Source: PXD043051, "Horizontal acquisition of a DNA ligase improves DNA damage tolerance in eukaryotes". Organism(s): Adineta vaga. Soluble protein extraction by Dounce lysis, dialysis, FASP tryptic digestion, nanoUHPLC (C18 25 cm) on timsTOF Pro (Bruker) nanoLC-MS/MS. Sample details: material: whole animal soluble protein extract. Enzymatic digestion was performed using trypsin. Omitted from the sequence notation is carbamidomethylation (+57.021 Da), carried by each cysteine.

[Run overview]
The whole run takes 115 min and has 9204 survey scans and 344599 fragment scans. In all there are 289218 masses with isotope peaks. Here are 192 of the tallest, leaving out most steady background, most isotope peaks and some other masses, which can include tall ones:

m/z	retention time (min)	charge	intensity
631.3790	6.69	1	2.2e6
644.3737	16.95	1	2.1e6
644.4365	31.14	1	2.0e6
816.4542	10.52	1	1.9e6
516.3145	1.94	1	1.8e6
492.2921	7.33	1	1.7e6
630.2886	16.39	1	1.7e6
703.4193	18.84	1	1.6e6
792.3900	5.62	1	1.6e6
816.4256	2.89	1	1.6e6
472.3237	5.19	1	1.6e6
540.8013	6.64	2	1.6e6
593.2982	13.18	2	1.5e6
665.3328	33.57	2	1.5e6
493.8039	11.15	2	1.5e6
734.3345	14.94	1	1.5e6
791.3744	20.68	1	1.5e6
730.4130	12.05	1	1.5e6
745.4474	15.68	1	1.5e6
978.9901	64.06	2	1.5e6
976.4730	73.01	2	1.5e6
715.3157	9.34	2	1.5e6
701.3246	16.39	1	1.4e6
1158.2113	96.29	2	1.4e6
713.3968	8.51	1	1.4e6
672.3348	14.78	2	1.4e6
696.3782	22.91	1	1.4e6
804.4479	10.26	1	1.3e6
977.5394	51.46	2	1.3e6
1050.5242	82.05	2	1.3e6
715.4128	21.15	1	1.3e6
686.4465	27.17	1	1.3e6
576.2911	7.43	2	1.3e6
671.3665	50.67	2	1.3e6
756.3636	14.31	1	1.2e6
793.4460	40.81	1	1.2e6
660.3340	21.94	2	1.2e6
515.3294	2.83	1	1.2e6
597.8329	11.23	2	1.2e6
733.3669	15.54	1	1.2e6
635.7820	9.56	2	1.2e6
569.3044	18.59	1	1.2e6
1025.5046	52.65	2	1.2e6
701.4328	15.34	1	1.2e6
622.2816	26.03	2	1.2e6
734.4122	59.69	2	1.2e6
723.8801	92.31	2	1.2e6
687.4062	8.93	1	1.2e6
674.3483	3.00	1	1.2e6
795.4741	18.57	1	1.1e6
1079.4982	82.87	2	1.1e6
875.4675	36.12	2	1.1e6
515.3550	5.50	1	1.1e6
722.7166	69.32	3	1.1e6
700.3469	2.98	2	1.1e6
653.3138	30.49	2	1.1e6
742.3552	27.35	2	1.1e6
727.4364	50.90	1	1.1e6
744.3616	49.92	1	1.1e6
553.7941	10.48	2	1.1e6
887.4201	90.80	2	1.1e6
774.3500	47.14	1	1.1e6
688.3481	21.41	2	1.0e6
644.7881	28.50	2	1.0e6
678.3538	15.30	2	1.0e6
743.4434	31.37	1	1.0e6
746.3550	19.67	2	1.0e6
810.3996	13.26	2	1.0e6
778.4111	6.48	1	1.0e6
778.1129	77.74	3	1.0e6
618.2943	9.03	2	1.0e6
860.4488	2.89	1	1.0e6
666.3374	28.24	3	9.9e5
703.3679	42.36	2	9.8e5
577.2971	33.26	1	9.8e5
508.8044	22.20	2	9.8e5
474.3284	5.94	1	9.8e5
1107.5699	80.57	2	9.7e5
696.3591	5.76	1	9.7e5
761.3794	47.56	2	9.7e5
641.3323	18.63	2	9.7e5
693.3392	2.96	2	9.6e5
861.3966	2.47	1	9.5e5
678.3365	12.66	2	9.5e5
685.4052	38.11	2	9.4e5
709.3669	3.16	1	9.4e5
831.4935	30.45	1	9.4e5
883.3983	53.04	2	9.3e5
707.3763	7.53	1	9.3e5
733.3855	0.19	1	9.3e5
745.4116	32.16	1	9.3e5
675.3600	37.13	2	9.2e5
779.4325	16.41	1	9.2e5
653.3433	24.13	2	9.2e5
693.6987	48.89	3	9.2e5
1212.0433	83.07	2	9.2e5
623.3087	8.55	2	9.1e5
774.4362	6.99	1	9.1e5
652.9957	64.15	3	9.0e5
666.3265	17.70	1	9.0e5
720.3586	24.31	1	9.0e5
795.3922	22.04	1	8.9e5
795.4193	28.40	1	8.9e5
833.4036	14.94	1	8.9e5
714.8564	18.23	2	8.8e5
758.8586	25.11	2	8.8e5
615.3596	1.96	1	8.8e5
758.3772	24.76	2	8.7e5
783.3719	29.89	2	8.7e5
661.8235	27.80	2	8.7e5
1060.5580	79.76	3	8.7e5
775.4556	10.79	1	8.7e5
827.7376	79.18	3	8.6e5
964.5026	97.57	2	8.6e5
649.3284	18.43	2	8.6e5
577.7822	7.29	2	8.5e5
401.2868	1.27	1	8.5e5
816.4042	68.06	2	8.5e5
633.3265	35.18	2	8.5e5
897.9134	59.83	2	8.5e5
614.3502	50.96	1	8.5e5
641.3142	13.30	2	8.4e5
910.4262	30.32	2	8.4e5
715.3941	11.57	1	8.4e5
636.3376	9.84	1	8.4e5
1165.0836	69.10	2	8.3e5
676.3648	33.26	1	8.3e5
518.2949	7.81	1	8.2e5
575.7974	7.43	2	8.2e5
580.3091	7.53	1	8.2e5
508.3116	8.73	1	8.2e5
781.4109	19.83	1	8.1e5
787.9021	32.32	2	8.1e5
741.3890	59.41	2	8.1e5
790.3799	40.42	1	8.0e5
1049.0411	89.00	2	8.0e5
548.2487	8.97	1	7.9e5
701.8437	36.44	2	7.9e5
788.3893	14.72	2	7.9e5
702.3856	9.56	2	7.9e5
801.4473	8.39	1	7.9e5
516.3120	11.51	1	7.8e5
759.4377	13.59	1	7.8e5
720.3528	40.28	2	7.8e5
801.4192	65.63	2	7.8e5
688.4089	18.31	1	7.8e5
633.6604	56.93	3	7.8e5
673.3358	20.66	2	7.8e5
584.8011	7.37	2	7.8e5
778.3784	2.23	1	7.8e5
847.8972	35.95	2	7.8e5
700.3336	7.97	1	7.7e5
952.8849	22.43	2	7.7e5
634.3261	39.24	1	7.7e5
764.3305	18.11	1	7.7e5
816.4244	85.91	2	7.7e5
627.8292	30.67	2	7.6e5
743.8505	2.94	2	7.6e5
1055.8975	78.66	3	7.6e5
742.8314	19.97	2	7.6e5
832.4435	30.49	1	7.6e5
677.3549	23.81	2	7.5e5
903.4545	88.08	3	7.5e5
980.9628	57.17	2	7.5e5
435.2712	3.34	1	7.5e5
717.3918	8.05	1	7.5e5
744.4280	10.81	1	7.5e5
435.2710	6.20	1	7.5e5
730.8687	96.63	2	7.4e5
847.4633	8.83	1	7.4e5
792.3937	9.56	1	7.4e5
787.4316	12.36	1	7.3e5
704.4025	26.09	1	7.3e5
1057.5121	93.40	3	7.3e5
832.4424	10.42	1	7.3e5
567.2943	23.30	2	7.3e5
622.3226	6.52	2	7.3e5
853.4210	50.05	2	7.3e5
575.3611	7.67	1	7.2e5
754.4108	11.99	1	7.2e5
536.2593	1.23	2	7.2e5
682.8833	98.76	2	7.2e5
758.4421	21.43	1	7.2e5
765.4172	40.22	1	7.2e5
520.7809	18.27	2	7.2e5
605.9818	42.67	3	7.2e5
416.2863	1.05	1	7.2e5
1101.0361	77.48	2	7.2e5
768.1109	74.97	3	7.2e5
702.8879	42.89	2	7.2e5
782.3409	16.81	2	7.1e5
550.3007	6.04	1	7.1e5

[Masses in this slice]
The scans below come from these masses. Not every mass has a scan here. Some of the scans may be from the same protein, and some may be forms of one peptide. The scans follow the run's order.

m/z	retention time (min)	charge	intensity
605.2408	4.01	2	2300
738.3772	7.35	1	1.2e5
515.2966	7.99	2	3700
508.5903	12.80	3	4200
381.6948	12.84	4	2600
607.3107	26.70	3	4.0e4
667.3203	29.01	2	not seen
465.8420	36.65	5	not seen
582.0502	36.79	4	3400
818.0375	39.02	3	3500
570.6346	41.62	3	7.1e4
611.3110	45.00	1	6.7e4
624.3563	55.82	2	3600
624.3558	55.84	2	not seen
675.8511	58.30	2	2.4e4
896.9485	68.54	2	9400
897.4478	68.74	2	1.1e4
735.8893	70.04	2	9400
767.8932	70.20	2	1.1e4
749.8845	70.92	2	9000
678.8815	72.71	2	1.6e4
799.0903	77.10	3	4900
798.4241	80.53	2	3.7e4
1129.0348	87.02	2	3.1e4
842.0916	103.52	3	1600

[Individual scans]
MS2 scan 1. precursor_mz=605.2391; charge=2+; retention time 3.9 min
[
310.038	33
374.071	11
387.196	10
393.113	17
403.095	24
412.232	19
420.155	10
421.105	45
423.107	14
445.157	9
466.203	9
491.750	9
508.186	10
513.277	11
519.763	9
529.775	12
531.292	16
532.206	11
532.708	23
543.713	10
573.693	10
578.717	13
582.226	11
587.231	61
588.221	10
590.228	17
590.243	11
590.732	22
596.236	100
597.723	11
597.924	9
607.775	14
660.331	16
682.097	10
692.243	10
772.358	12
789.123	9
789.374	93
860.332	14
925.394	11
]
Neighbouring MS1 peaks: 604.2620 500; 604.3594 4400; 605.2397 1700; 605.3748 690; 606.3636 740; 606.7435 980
Labelled peaks: nothing assigned
Call: no peptide assigned

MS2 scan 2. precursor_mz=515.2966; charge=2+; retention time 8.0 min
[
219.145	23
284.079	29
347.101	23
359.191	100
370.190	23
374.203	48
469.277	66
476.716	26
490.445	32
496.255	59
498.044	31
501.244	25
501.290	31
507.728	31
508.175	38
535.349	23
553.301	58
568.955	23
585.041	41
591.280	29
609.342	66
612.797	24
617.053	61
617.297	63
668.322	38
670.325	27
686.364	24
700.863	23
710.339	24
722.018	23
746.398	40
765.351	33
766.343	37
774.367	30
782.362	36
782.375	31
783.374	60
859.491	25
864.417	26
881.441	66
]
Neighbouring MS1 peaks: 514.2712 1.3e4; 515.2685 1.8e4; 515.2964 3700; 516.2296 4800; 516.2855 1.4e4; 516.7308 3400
Labelled peaks: y3 at 359.19, y4 at 496.26, y5 at 609.34, y6 at 746.40, y7 at 859.49
Call: AVLHIHPDK
Posterior probability: 0.95

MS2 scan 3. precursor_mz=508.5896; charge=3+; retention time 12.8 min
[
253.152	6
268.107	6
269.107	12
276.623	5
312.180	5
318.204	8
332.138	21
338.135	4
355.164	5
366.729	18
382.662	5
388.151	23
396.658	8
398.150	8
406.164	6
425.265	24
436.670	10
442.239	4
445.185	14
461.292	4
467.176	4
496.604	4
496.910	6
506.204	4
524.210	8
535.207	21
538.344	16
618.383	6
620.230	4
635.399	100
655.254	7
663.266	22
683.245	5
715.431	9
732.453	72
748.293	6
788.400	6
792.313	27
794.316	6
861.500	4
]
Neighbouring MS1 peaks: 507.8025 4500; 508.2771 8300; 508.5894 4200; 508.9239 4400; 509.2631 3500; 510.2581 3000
Labelled peaks: y2 at 312.18, y3 at 425.27, y4 at 538.34, y5 at 635.40, y5++ at 318.20, y6 at 732.45, y6++ at 366.73, y7 at 861.50, b2 at 269.11, b3 at 406.16, b4 at 535.21, b4++ at 268.11, b5 at 663.27, b5++ at 332.14, b6 at 792.31, b6++ at 396.66, b7++ at 445.19, y6-NH3 at 715.43, b3-H2O at 388.15, b7-NH3++ at 436.67, internal-QEP at 355.16, internal-MHE at 398.15, internal-HEQE at 524.21
Call: HMHEQEPPIIHR
Posterior probability: 0.99

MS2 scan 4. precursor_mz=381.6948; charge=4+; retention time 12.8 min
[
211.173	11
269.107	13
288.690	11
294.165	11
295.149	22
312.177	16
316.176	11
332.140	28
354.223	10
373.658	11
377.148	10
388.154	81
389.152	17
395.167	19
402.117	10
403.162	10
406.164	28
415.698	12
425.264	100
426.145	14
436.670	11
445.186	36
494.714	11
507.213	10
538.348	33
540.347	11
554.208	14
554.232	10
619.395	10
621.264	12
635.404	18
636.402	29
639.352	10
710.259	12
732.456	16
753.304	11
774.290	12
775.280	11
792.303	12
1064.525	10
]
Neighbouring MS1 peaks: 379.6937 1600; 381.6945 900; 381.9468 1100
Same neutral mass as scan 3, in a different charge state and at about the same time. The peaks in common include scan 3's b5++, b6, b7++, y2, y3, y4, y5 and y6.
Labelled peaks: y2 at 312.18, y3 at 425.26, y4 at 538.35, y5 at 635.40, y6 at 732.46, b2 at 269.11, b3 at 406.16, b5++ at 332.14, b6 at 792.30, b7++ at 445.19, y2-NH3 at 295.15, b3-H2O at 388.15, b6-H2O at 774.29, b6-NH3 at 775.28, b7-NH3++ at 436.67, internal-HEQ at 395.17
Call: HMHEQEPPIIHR
Posterior probability: 0.99

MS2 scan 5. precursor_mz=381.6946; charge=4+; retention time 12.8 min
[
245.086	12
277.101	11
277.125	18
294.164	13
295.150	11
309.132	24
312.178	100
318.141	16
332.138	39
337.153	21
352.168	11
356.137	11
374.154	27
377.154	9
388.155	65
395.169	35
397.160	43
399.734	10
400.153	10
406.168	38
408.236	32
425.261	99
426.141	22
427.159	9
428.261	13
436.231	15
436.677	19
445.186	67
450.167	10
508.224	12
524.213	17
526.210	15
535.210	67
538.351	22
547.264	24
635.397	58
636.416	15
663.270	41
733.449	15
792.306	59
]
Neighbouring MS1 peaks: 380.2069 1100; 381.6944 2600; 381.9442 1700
Same precursor as scan 4 and at about the same time. Recurring here: scan 4's b3, b5++, b6, b7++, y2, y3, y4 and y5.
Labelled peaks: y2 at 312.18, y3 at 425.26, y4 at 538.35, y5 at 635.40, b3 at 406.17, b4 at 535.21, b5 at 663.27, b5++ at 332.14, b6 at 792.31, b7++ at 445.19, y2-NH3 at 295.15, y3-NH3 at 408.24, b3-H2O at 388.16, b7-NH3++ at 436.68, internal-HEQ at 395.17, internal-HEQE at 524.21, internal-MHEQ at 526.21
Call: HMHEQEPPIIHR
Posterior probability: 0.99

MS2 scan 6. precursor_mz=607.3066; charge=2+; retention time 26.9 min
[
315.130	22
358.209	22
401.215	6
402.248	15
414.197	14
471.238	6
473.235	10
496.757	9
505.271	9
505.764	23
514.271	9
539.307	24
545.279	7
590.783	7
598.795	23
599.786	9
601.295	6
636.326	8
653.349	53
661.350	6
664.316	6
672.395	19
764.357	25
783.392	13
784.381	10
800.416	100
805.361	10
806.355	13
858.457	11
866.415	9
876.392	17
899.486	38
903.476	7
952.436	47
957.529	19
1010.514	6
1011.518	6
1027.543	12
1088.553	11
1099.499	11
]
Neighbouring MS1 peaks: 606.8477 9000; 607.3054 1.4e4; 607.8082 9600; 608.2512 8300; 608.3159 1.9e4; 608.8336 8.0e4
Labelled peaks: y3 at 358.21, y4 at 473.24, y5 at 601.30, y6 at 764.36, y9 at 1099.50, b8 at 952.44
Call: IFSTYQDPNK picked at isotope +1
Posterior probability: 0.99

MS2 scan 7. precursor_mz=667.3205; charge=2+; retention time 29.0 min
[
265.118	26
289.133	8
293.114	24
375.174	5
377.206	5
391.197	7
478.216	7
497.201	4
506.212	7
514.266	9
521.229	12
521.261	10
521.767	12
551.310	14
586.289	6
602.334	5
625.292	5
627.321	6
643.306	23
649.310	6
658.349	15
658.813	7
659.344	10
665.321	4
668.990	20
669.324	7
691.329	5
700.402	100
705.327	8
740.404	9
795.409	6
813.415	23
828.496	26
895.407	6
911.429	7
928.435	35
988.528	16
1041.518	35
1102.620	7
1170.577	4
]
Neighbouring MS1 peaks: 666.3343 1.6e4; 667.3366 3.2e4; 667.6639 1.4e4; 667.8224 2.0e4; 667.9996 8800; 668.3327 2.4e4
Labelled peaks: y3 at 377.21, y4 at 514.27, y5 at 643.31, y7 at 813.42, y8 at 928.44, y9 at 1041.52, y9++ at 521.26, y10 at 1170.58, b2 at 293.11, b4 at 521.23, b6 at 691.33, y5-H2O at 625.29, y7-H2O at 795.41, a2 at 265.12, prec-NH3++ at 658.81, internal-EHTE at 497.20, y9++ isotope at 521.77
Call: YELDGIEHTEK
Posterior probability: 0.99
Probably co-isolated: MTLCKPLVSER, 2+, precursor 667.36. Ions: y3 at 391.20, b4 at 506.21, y6 at 700.40, y7 at 828.50, y8 at 988.53

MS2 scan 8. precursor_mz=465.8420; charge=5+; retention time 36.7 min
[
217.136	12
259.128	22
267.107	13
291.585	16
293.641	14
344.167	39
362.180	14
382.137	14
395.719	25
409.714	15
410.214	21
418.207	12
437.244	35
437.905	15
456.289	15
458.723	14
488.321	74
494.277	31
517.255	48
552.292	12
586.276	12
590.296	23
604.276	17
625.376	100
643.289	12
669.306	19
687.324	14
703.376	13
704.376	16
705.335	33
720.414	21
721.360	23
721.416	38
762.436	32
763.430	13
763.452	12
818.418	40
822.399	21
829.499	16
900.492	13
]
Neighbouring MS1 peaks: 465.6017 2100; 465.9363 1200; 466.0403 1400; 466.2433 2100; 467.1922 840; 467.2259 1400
Labelled peaks: y4 at 488.32, y5 at 625.38, y6 at 762.44, y8++ at 494.28, b4 at 517.26, b4++ at 259.13, b5 at 604.28, b6 at 705.34, b7 at 818.42, b7++ at 409.71, y7-NH3++ at 437.24, b3-H2O at 362.18, b5-H2O at 586.28, b5-H2O++ at 293.64, b6-H2O at 687.32, b6-H2O++ at 344.17, internal-EH at 267.11
Call: HLEHSTIIYEDPQHHSLLR
Posterior probability: 0.90

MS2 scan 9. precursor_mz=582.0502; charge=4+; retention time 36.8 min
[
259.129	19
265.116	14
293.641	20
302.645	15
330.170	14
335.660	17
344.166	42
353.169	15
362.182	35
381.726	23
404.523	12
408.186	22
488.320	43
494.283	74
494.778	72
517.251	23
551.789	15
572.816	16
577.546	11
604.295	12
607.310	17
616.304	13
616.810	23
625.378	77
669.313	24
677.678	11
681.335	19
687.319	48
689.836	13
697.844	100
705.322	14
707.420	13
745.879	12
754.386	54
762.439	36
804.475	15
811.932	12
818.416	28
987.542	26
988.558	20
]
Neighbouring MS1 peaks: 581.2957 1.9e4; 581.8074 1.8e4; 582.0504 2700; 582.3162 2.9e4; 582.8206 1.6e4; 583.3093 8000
Same neutral mass as scan 8, at another charge and at about the same time. The peaks in common include that scan's b4, b4++, b6, b7, y4, y5, y6 and y8++.
Labelled peaks: y4 at 488.32, y5 at 625.38, y6 at 762.44, y6++ at 381.73, y8 at 987.54, y8++ at 494.28, y9++ at 551.79, y10++ at 616.30, y11++ at 697.84, y12++ at 754.39, b4 at 517.25, b4++ at 259.13, b5++ at 302.65, b6 at 705.32, b6++ at 353.17, b7 at 818.42, y10-H2O++ at 607.31, y12-NH3++ at 745.88, b3-H2O at 362.18, b5-H2O++ at 293.64, b6-H2O at 687.32, b6-H2O++ at 344.17, prec-H2O++++ at 577.55
Call: HLEHSTIIYEDPQHHSLLR
Posterior probability: 0.99

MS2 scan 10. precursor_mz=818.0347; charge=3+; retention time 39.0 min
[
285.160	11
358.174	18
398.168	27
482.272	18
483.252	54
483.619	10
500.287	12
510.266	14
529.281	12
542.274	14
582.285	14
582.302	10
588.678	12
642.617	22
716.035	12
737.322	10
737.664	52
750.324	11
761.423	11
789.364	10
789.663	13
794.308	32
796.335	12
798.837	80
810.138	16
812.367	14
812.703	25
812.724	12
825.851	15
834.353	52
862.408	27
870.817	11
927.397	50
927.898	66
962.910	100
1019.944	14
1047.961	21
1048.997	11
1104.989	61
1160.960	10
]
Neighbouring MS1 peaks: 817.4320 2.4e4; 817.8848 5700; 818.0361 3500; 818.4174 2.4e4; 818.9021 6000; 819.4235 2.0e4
Labelled peaks: y7 at 794.31, y13++ at 750.32, y14++ at 798.84, y15++ at 834.35, y16++ at 927.40, y17++ at 962.91, y19++ at 1047.96, y20++ at 1104.99, b4 at 358.17, y15-NH3++ at 825.85, b5-NH3 at 398.17, b6-H2O at 510.27, b7-NH3 at 582.29, prec-NH3+++ at 812.37, prec-NH3+++ isotope at 812.70, y16++ isotope at 927.90
Call: SGVNGIAWAPHSACHICTAGDDR
Posterior probability: 0.90

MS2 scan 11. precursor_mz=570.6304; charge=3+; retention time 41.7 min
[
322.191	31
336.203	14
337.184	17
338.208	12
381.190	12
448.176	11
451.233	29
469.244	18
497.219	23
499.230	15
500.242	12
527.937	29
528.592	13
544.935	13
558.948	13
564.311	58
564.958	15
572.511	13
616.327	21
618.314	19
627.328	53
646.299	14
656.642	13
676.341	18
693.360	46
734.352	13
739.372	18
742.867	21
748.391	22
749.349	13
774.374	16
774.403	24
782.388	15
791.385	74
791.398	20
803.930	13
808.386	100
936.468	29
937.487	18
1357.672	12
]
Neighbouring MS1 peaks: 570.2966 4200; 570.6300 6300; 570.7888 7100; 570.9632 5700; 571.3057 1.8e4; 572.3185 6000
Labelled peaks: y2 at 322.19, y3 at 451.23, y4 at 564.31, y5 at 693.36, y6 at 808.39, y7 at 936.47, y11++ at 742.87, y12++ at 791.39, b5 at 627.33, b6 at 774.40, y5-NH3 at 676.34, y11-NH3++ at 734.35, y12-H2O++ at 782.39, b3-H2O at 336.20, b3-NH3 at 337.18, b4-NH3 at 497.22, prec-NH3+++ at 564.96
Call: KPQCLFKDEIEFR
Posterior probability: 0.99

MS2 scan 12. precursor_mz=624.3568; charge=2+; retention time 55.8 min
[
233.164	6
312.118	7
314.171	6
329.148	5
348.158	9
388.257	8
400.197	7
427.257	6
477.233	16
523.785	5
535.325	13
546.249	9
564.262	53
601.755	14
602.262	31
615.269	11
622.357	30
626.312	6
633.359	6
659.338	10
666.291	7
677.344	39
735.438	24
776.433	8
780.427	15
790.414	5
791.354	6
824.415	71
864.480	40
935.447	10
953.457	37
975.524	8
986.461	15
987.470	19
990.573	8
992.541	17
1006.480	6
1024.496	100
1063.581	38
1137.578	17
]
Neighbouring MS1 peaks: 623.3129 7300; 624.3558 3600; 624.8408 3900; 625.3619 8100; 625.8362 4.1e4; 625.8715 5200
Labelled peaks: y3 at 388.26, y4 at 535.33, y5 at 622.36, y6 at 735.44, y7 at 864.48, y8 at 992.54, y9 at 1063.58, y8-NH3 at 975.52, y9-NH3++ at 523.79, internal-AQE at 329.15, internal-EISF at 477.23
Call: AIAQEISFLQK
Posterior probability: 0.99

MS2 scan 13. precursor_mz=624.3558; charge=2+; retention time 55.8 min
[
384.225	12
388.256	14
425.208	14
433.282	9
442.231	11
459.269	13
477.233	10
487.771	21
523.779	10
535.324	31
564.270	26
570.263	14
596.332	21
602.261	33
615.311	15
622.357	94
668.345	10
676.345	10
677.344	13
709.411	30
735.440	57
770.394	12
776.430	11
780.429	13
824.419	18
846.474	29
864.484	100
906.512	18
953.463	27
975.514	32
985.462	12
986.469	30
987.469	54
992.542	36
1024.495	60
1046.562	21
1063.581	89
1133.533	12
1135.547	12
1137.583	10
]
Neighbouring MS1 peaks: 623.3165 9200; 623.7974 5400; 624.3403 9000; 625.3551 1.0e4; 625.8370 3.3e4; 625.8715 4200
Same precursor as scan 12 and at about the same time. Recurring here: that scan's y3, y4, y5, y6, y7, y8 and y9.
Labelled peaks: y3 at 388.26, y4 at 535.32, y5 at 622.36, y6 at 735.44, y7 at 864.48, y8 at 992.54, y9 at 1063.58, b4 at 384.23, y7-H2O at 846.47, y8-NH3 at 975.51, y8-H2O++ at 487.77, y9-NH3 at 1046.56, y9-NH3++ at 523.78, internal-IAQE at 442.23, internal-EISF at 477.23
Call: AIAQEISFLQK
Posterior probability: 0.99

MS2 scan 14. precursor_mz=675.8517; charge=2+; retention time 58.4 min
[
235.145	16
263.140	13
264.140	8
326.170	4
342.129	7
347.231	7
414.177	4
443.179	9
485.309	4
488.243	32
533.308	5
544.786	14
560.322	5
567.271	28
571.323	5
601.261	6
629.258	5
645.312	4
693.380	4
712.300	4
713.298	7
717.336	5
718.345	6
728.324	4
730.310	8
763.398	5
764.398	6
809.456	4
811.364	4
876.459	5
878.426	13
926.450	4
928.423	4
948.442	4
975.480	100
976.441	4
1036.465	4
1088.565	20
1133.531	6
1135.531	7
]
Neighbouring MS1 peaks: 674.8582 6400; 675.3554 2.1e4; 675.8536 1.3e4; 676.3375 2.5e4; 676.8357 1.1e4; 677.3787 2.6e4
Labelled peaks: y3 at 347.23, y4 at 533.31, y6 at 763.40, y7 at 878.43, y8 at 975.48, y8++ at 488.24, y9 at 1088.57, y9++ at 544.79, b2 at 263.14, a2 at 235.15, internal-LPD at 326.17, internal-PDE at 342.13, internal-PDET at 443.18, internal-PDETW at 629.26, internal-PDETWT at 730.31
Call: VYLPDETWTVK
Posterior probability: 0.99

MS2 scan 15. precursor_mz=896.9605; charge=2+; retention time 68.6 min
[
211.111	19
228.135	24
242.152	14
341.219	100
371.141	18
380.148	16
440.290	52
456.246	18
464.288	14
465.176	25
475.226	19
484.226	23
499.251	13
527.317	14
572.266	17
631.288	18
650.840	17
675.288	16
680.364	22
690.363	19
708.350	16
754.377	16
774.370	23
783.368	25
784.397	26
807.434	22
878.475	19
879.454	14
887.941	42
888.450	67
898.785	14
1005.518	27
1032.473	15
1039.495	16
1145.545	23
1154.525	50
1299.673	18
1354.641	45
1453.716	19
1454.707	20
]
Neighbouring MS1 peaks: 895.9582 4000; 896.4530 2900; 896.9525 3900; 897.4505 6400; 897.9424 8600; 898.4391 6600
Labelled peaks: y4 at 464.29, y6 at 680.36, b2 at 228.14, b3 at 341.22, b4 at 440.29, b5 at 527.32, b2-NH3 at 211.11, prec-NH3++ at 888.45
Call: VQIVSLDEDNSEFVAK
Posterior probability: 0.90

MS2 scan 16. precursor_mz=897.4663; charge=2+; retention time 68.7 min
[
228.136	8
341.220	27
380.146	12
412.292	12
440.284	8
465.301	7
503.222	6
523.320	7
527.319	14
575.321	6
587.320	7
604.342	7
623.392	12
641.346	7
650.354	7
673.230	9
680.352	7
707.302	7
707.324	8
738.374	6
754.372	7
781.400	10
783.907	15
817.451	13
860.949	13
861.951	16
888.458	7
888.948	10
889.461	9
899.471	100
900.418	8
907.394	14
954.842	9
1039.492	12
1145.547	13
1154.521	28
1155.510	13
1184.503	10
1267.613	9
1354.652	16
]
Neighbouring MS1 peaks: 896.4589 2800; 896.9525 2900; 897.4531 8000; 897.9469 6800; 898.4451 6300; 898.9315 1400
Labelled peaks: y6 at 680.35, y7 at 781.40, y9 at 1039.49, y10 at 1154.52, y11 at 1267.61, y12 at 1354.65, y14++ at 783.91, b2 at 228.14, b3 at 341.22, b4 at 440.28, b5 at 527.32, y5-H2O at 575.32, a4 at 412.29, prec-H2O++ at 888.46, prec-NH3++ at 888.95
Call: VQIVSLDEETSEFVAK
Posterior probability: 0.99

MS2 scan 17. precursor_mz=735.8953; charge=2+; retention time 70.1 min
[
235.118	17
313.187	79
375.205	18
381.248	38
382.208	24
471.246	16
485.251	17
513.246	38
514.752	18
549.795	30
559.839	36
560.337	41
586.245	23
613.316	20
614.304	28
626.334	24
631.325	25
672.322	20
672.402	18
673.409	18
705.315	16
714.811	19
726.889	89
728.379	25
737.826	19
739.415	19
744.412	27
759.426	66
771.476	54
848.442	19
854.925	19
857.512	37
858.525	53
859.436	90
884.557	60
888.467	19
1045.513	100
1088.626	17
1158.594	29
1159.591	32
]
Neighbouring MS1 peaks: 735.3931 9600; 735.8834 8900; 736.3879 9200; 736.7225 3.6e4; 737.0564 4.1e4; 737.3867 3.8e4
Labelled peaks: y3 at 375.21, y5 at 631.33, y6 at 744.41, y7 at 859.44, y8 at 1045.51, y9 at 1158.59, b3 at 313.19, y4-H2O at 485.25, y5-NH3 at 614.30, y8-NH3++ at 514.75, prec-H2O++ at 726.89, y9 isotope at 1159.59
Call: QALIWDIQQMPK
Posterior probability: 0.99

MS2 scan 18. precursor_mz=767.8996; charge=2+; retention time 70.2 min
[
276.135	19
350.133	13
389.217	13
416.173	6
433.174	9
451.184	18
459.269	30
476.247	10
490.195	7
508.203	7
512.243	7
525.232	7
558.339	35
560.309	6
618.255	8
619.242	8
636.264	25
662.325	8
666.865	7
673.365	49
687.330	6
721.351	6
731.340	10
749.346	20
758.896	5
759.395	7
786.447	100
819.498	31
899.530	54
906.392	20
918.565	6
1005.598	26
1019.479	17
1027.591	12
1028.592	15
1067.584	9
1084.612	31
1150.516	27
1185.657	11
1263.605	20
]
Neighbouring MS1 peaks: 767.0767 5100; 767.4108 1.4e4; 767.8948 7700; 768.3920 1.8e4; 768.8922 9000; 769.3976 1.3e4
Labelled peaks: nothing assigned
Call: unknown

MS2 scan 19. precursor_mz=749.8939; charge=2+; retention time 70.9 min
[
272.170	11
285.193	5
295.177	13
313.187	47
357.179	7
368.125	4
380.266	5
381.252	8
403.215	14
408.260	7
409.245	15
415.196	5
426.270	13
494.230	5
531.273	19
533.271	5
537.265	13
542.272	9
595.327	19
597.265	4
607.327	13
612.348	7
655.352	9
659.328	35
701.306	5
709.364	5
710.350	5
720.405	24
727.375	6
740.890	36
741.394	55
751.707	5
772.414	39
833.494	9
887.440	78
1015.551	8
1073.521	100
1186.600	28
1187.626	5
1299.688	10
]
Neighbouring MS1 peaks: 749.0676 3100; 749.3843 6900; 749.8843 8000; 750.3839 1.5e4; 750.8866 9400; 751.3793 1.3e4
Labelled peaks: y2 at 272.17, y3 at 403.22, y4 at 531.27, y5 at 659.33, y6 at 772.41, y7 at 887.44, y8 at 1073.52, y8++ at 537.27, y9 at 1186.60, y10 at 1299.69, b3 at 313.19, b4 at 426.27, b5 at 612.35, b6 at 727.38, b3-H2O at 295.18, b4-H2O at 408.26, b4-NH3 at 409.25, b5-NH3 at 595.33, b6-H2O at 709.36, b6-NH3 at 710.35, a3 at 285.19, prec-H2O++ at 740.89, prec-NH3++ at 741.39, internal-DIQ at 357.18, internal-IWD at 415.20
Call: QALIWDIQQMPR
Posterior probability: 0.99

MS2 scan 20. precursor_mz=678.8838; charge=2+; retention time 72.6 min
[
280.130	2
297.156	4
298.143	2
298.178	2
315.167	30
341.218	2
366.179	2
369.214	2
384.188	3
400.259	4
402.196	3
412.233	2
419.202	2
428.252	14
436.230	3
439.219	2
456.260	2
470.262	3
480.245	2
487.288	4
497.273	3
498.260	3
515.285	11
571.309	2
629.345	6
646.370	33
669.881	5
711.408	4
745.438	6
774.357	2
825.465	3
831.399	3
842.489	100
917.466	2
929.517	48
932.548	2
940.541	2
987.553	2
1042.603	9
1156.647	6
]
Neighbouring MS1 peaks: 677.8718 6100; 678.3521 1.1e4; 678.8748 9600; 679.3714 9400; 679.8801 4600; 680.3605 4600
Labelled peaks: y3 at 436.23, y5 at 646.37, y6 at 745.44, y7 at 842.49, y8 at 929.52, y9 at 1042.60, y10 at 1156.65, b3 at 315.17, b4 at 428.25, b5 at 515.29, b7 at 711.41, y3-NH3 at 419.20, y5-NH3 at 629.35, y7-NH3 at 825.47, y8-H2O++ at 456.26, b3-H2O at 297.16, b3-NH3 at 298.14, b5-H2O at 497.27, b5-NH3 at 498.26, a4 at 400.26, a5 at 487.29, prec-H2O++ at 669.88, internal-LSP at 298.18, internal-INL at 341.22
Call: SINLSPVPLFNR
Posterior probability: 0.99

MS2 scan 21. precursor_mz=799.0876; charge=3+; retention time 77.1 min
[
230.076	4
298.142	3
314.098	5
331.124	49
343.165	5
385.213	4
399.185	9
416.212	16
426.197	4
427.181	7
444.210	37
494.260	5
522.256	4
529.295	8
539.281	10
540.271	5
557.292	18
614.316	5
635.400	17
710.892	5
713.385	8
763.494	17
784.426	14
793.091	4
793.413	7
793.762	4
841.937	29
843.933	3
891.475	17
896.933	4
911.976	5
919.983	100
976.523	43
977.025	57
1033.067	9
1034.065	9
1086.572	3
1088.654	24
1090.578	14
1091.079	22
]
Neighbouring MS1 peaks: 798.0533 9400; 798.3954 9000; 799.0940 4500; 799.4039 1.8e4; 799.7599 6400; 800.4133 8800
Labelled peaks: y5 at 635.40, y6 at 763.49, y9 at 1088.65, y12++ at 710.89, y13++ at 784.43, y14++ at 841.94, y15++ at 891.48, y16++ at 919.98, y17++ at 976.52, y18++ at 1033.07, y19++ at 1090.58, b3 at 331.12, b4 at 444.21, b5 at 557.29, b6 at 614.32, b7 at 713.39, b3-NH3 at 314.10, b4-H2O at 426.20, b4-NH3 at 427.18, b5-H2O at 539.28, b5-NH3 at 540.27, a4 at 416.21, a5 at 529.30, prec-H2O+++ at 793.09, prec-NH3+++ at 793.41, internal-ND at 230.08, y17++ isotope at 977.03, y19++ isotope at 1091.08
Call: TNDLLGVDFNSMPLDKPILHR
Posterior probability: 0.99

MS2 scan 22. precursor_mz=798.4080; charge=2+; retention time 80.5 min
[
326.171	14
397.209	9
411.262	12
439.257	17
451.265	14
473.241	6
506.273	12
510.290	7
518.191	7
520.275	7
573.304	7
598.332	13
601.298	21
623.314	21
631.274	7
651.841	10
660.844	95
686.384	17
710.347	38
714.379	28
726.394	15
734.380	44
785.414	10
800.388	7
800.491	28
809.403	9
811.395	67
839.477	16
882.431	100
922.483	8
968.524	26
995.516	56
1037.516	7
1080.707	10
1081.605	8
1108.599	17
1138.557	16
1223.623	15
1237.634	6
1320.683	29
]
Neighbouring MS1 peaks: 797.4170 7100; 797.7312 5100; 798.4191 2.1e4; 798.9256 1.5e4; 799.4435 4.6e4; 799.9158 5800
Labelled peaks: y3 at 451.27, y5 at 623.31, y6 at 710.35, y7 at 811.40, y8 at 882.43, y9 at 995.52, y10 at 1108.60, y11 at 1223.62, y12 at 1320.68, y12++ at 660.84, y13++ at 734.38, b6 at 601.30, b7 at 714.38, b8 at 785.41, y12-H2O++ at 651.84, a6 at 573.30, a7 at 686.38, internal-PDL at 326.17, internal-PDLL at 439.26, internal-FPDL at 473.24, internal-PDLLA at 510.29
Call: GAFPDLLATSGDYLR
Posterior probability: 0.99

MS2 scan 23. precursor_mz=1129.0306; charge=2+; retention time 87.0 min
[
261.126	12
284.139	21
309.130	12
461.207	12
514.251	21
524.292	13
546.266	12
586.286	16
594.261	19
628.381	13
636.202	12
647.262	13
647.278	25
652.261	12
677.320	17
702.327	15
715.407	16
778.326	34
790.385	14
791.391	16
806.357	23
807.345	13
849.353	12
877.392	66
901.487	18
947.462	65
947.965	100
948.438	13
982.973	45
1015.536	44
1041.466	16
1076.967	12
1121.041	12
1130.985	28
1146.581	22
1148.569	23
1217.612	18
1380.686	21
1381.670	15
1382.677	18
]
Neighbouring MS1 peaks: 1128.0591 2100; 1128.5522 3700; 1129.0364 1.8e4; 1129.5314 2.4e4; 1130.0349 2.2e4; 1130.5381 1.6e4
Labelled peaks: y5 at 628.38, y6 at 715.41, y7 at 901.49, y8 at 1015.54, y9 at 1146.58, y10 at 1217.61, y11 at 1380.69, y15++ at 947.46, y16++ at 982.97, b4 at 461.21, b5 at 647.28, b6 at 778.33, b7 at 877.39, internal-PW at 284.14, internal-PWMV at 514.25, y15++ isotope at 947.97
Call: YEAPWMVYAMNWSIRPDK
Posterior probability: 0.99

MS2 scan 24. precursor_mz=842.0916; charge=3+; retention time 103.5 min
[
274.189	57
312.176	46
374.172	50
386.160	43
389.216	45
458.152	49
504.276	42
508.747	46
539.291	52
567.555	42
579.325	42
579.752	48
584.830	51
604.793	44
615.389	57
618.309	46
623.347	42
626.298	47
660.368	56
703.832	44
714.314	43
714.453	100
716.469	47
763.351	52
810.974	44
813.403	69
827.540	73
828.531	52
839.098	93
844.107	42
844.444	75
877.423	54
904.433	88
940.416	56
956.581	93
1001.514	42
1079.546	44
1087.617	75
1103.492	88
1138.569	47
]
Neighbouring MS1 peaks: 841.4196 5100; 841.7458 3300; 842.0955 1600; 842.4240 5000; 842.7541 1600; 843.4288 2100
Labelled peaks: y2 at 274.19, y3 at 389.22, y5 at 615.39, y6 at 714.45, y7 at 827.54, y8 at 956.58, y9 at 1087.62, b6-H2O at 714.31
Call: QDPN[+0.9840]YLATFAIDSMEIVILDVR
Posterior probability: 0.70
Lower-ranked matches: Q[+0.9840]DPNYLATFAIDSMEIVILDVR, probability 0.10; QDPNYLATFAIDSMEIVILDVR picked at isotope +1, probability 0.05
The extra dalton could be deamidation or an isotope peak.

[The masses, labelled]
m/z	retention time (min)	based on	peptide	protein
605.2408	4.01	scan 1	unknown	-
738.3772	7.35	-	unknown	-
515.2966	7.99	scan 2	AVLHIHPDK	a variant or close relative of Cyclin-G-associated kinase (A0A814DBQ6)
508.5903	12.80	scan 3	HMHEQEPPIIHR	Cyclin-G-associated kinase (A0A814DBQ6)
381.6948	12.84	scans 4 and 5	HMHEQEPPIIHR	Cyclin-G-associated kinase (A0A814DBQ6)
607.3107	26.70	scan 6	IFSTYQDPNK picked at isotope +1	a variant or close relative of Cyclin-G-associated kinase (A0A814DBQ6)
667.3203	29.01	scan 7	YELDGIEHTEK	Cyclin-G-associated kinase (A0A814DBQ6)
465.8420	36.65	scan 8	HLEHSTIIYEDPQHHSLLR	DDB1- and CUL4-associated factor 7 (A0A816G1M6)
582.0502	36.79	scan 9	HLEHSTIIYEDPQHHSLLR	DDB1- and CUL4-associated factor 7 (A0A816G1M6)
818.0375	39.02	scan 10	SGVNGIAWAPHSACHICTAGDDR	DDB1- and CUL4-associated factor 7 (A0A816G1M6)
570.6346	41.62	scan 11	KPQCLFKDEIEFR	a variant or close relative of Cyclin-G-associated kinase (A0A814DBQ6)
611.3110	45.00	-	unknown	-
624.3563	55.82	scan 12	AIAQEISFLQK	Cyclin-G-associated kinase (A0A814DBQ6)
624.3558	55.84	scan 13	AIAQEISFLQK	Cyclin-G-associated kinase (A0A814DBQ6)
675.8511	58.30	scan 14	VYLPDETWTVK	Cyclin-G-associated kinase (A0A814DBQ6)
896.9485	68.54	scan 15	VQIVSLDEDNSEFVAK	a variant or close relative of DDB1- and CUL4-associated factor 7 (A0A816G1M6)
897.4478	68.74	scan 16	VQIVSLDEETSEFVAK	DDB1- and CUL4-associated factor 7 (A0A816G1M6)
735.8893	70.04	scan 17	QALIWDIQQMPK	a variant or close relative of DDB1- and CUL4-associated factor 7 (A0A816G1M6)
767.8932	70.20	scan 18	unknown	-
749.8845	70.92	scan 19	QALIWDIQQMPR	DDB1- and CUL4-associated factor 7 (A0A816G1M6)
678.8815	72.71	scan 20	SINLSPVPLFNR	Cyclin-G-associated kinase (A0A814DBQ6)
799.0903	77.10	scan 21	TNDLLGVDFNSMPLDKPILHR	Cyclin-G-associated kinase (A0A814DBQ6)
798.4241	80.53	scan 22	GAFPDLLATSGDYLR	DDB1- and CUL4-associated factor 7 (A0A816G1M6)
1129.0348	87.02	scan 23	YEAPWMVYAMNWSIRPDK	DDB1- and CUL4-associated factor 7 (A0A816G1M6)
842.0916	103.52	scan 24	QDPN[+0.9840]YLATFAIDSMEIVILDVR (uncertain)	DDB1- and CUL4-associated factor 7 (A0A816G1M6)

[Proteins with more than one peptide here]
- Scans 2, 3, 4, 5, 6, 7, 11, 12, 13, 14, 20 and 21: 9 peptides of Cyclin-G-associated kinase (EDS130_LOCUS13841, A0A814DBQ6, Adineta ricciae) or of its close relatives.
- Scans 8, 9, 10, 15, 16, 17, 19, 22, 23 and 24: 9 peptides of DDB1- and CUL4-associated factor 7 (EDS130_LOCUS16886, A0A816G1M6, Adineta ricciae) or of its close relatives.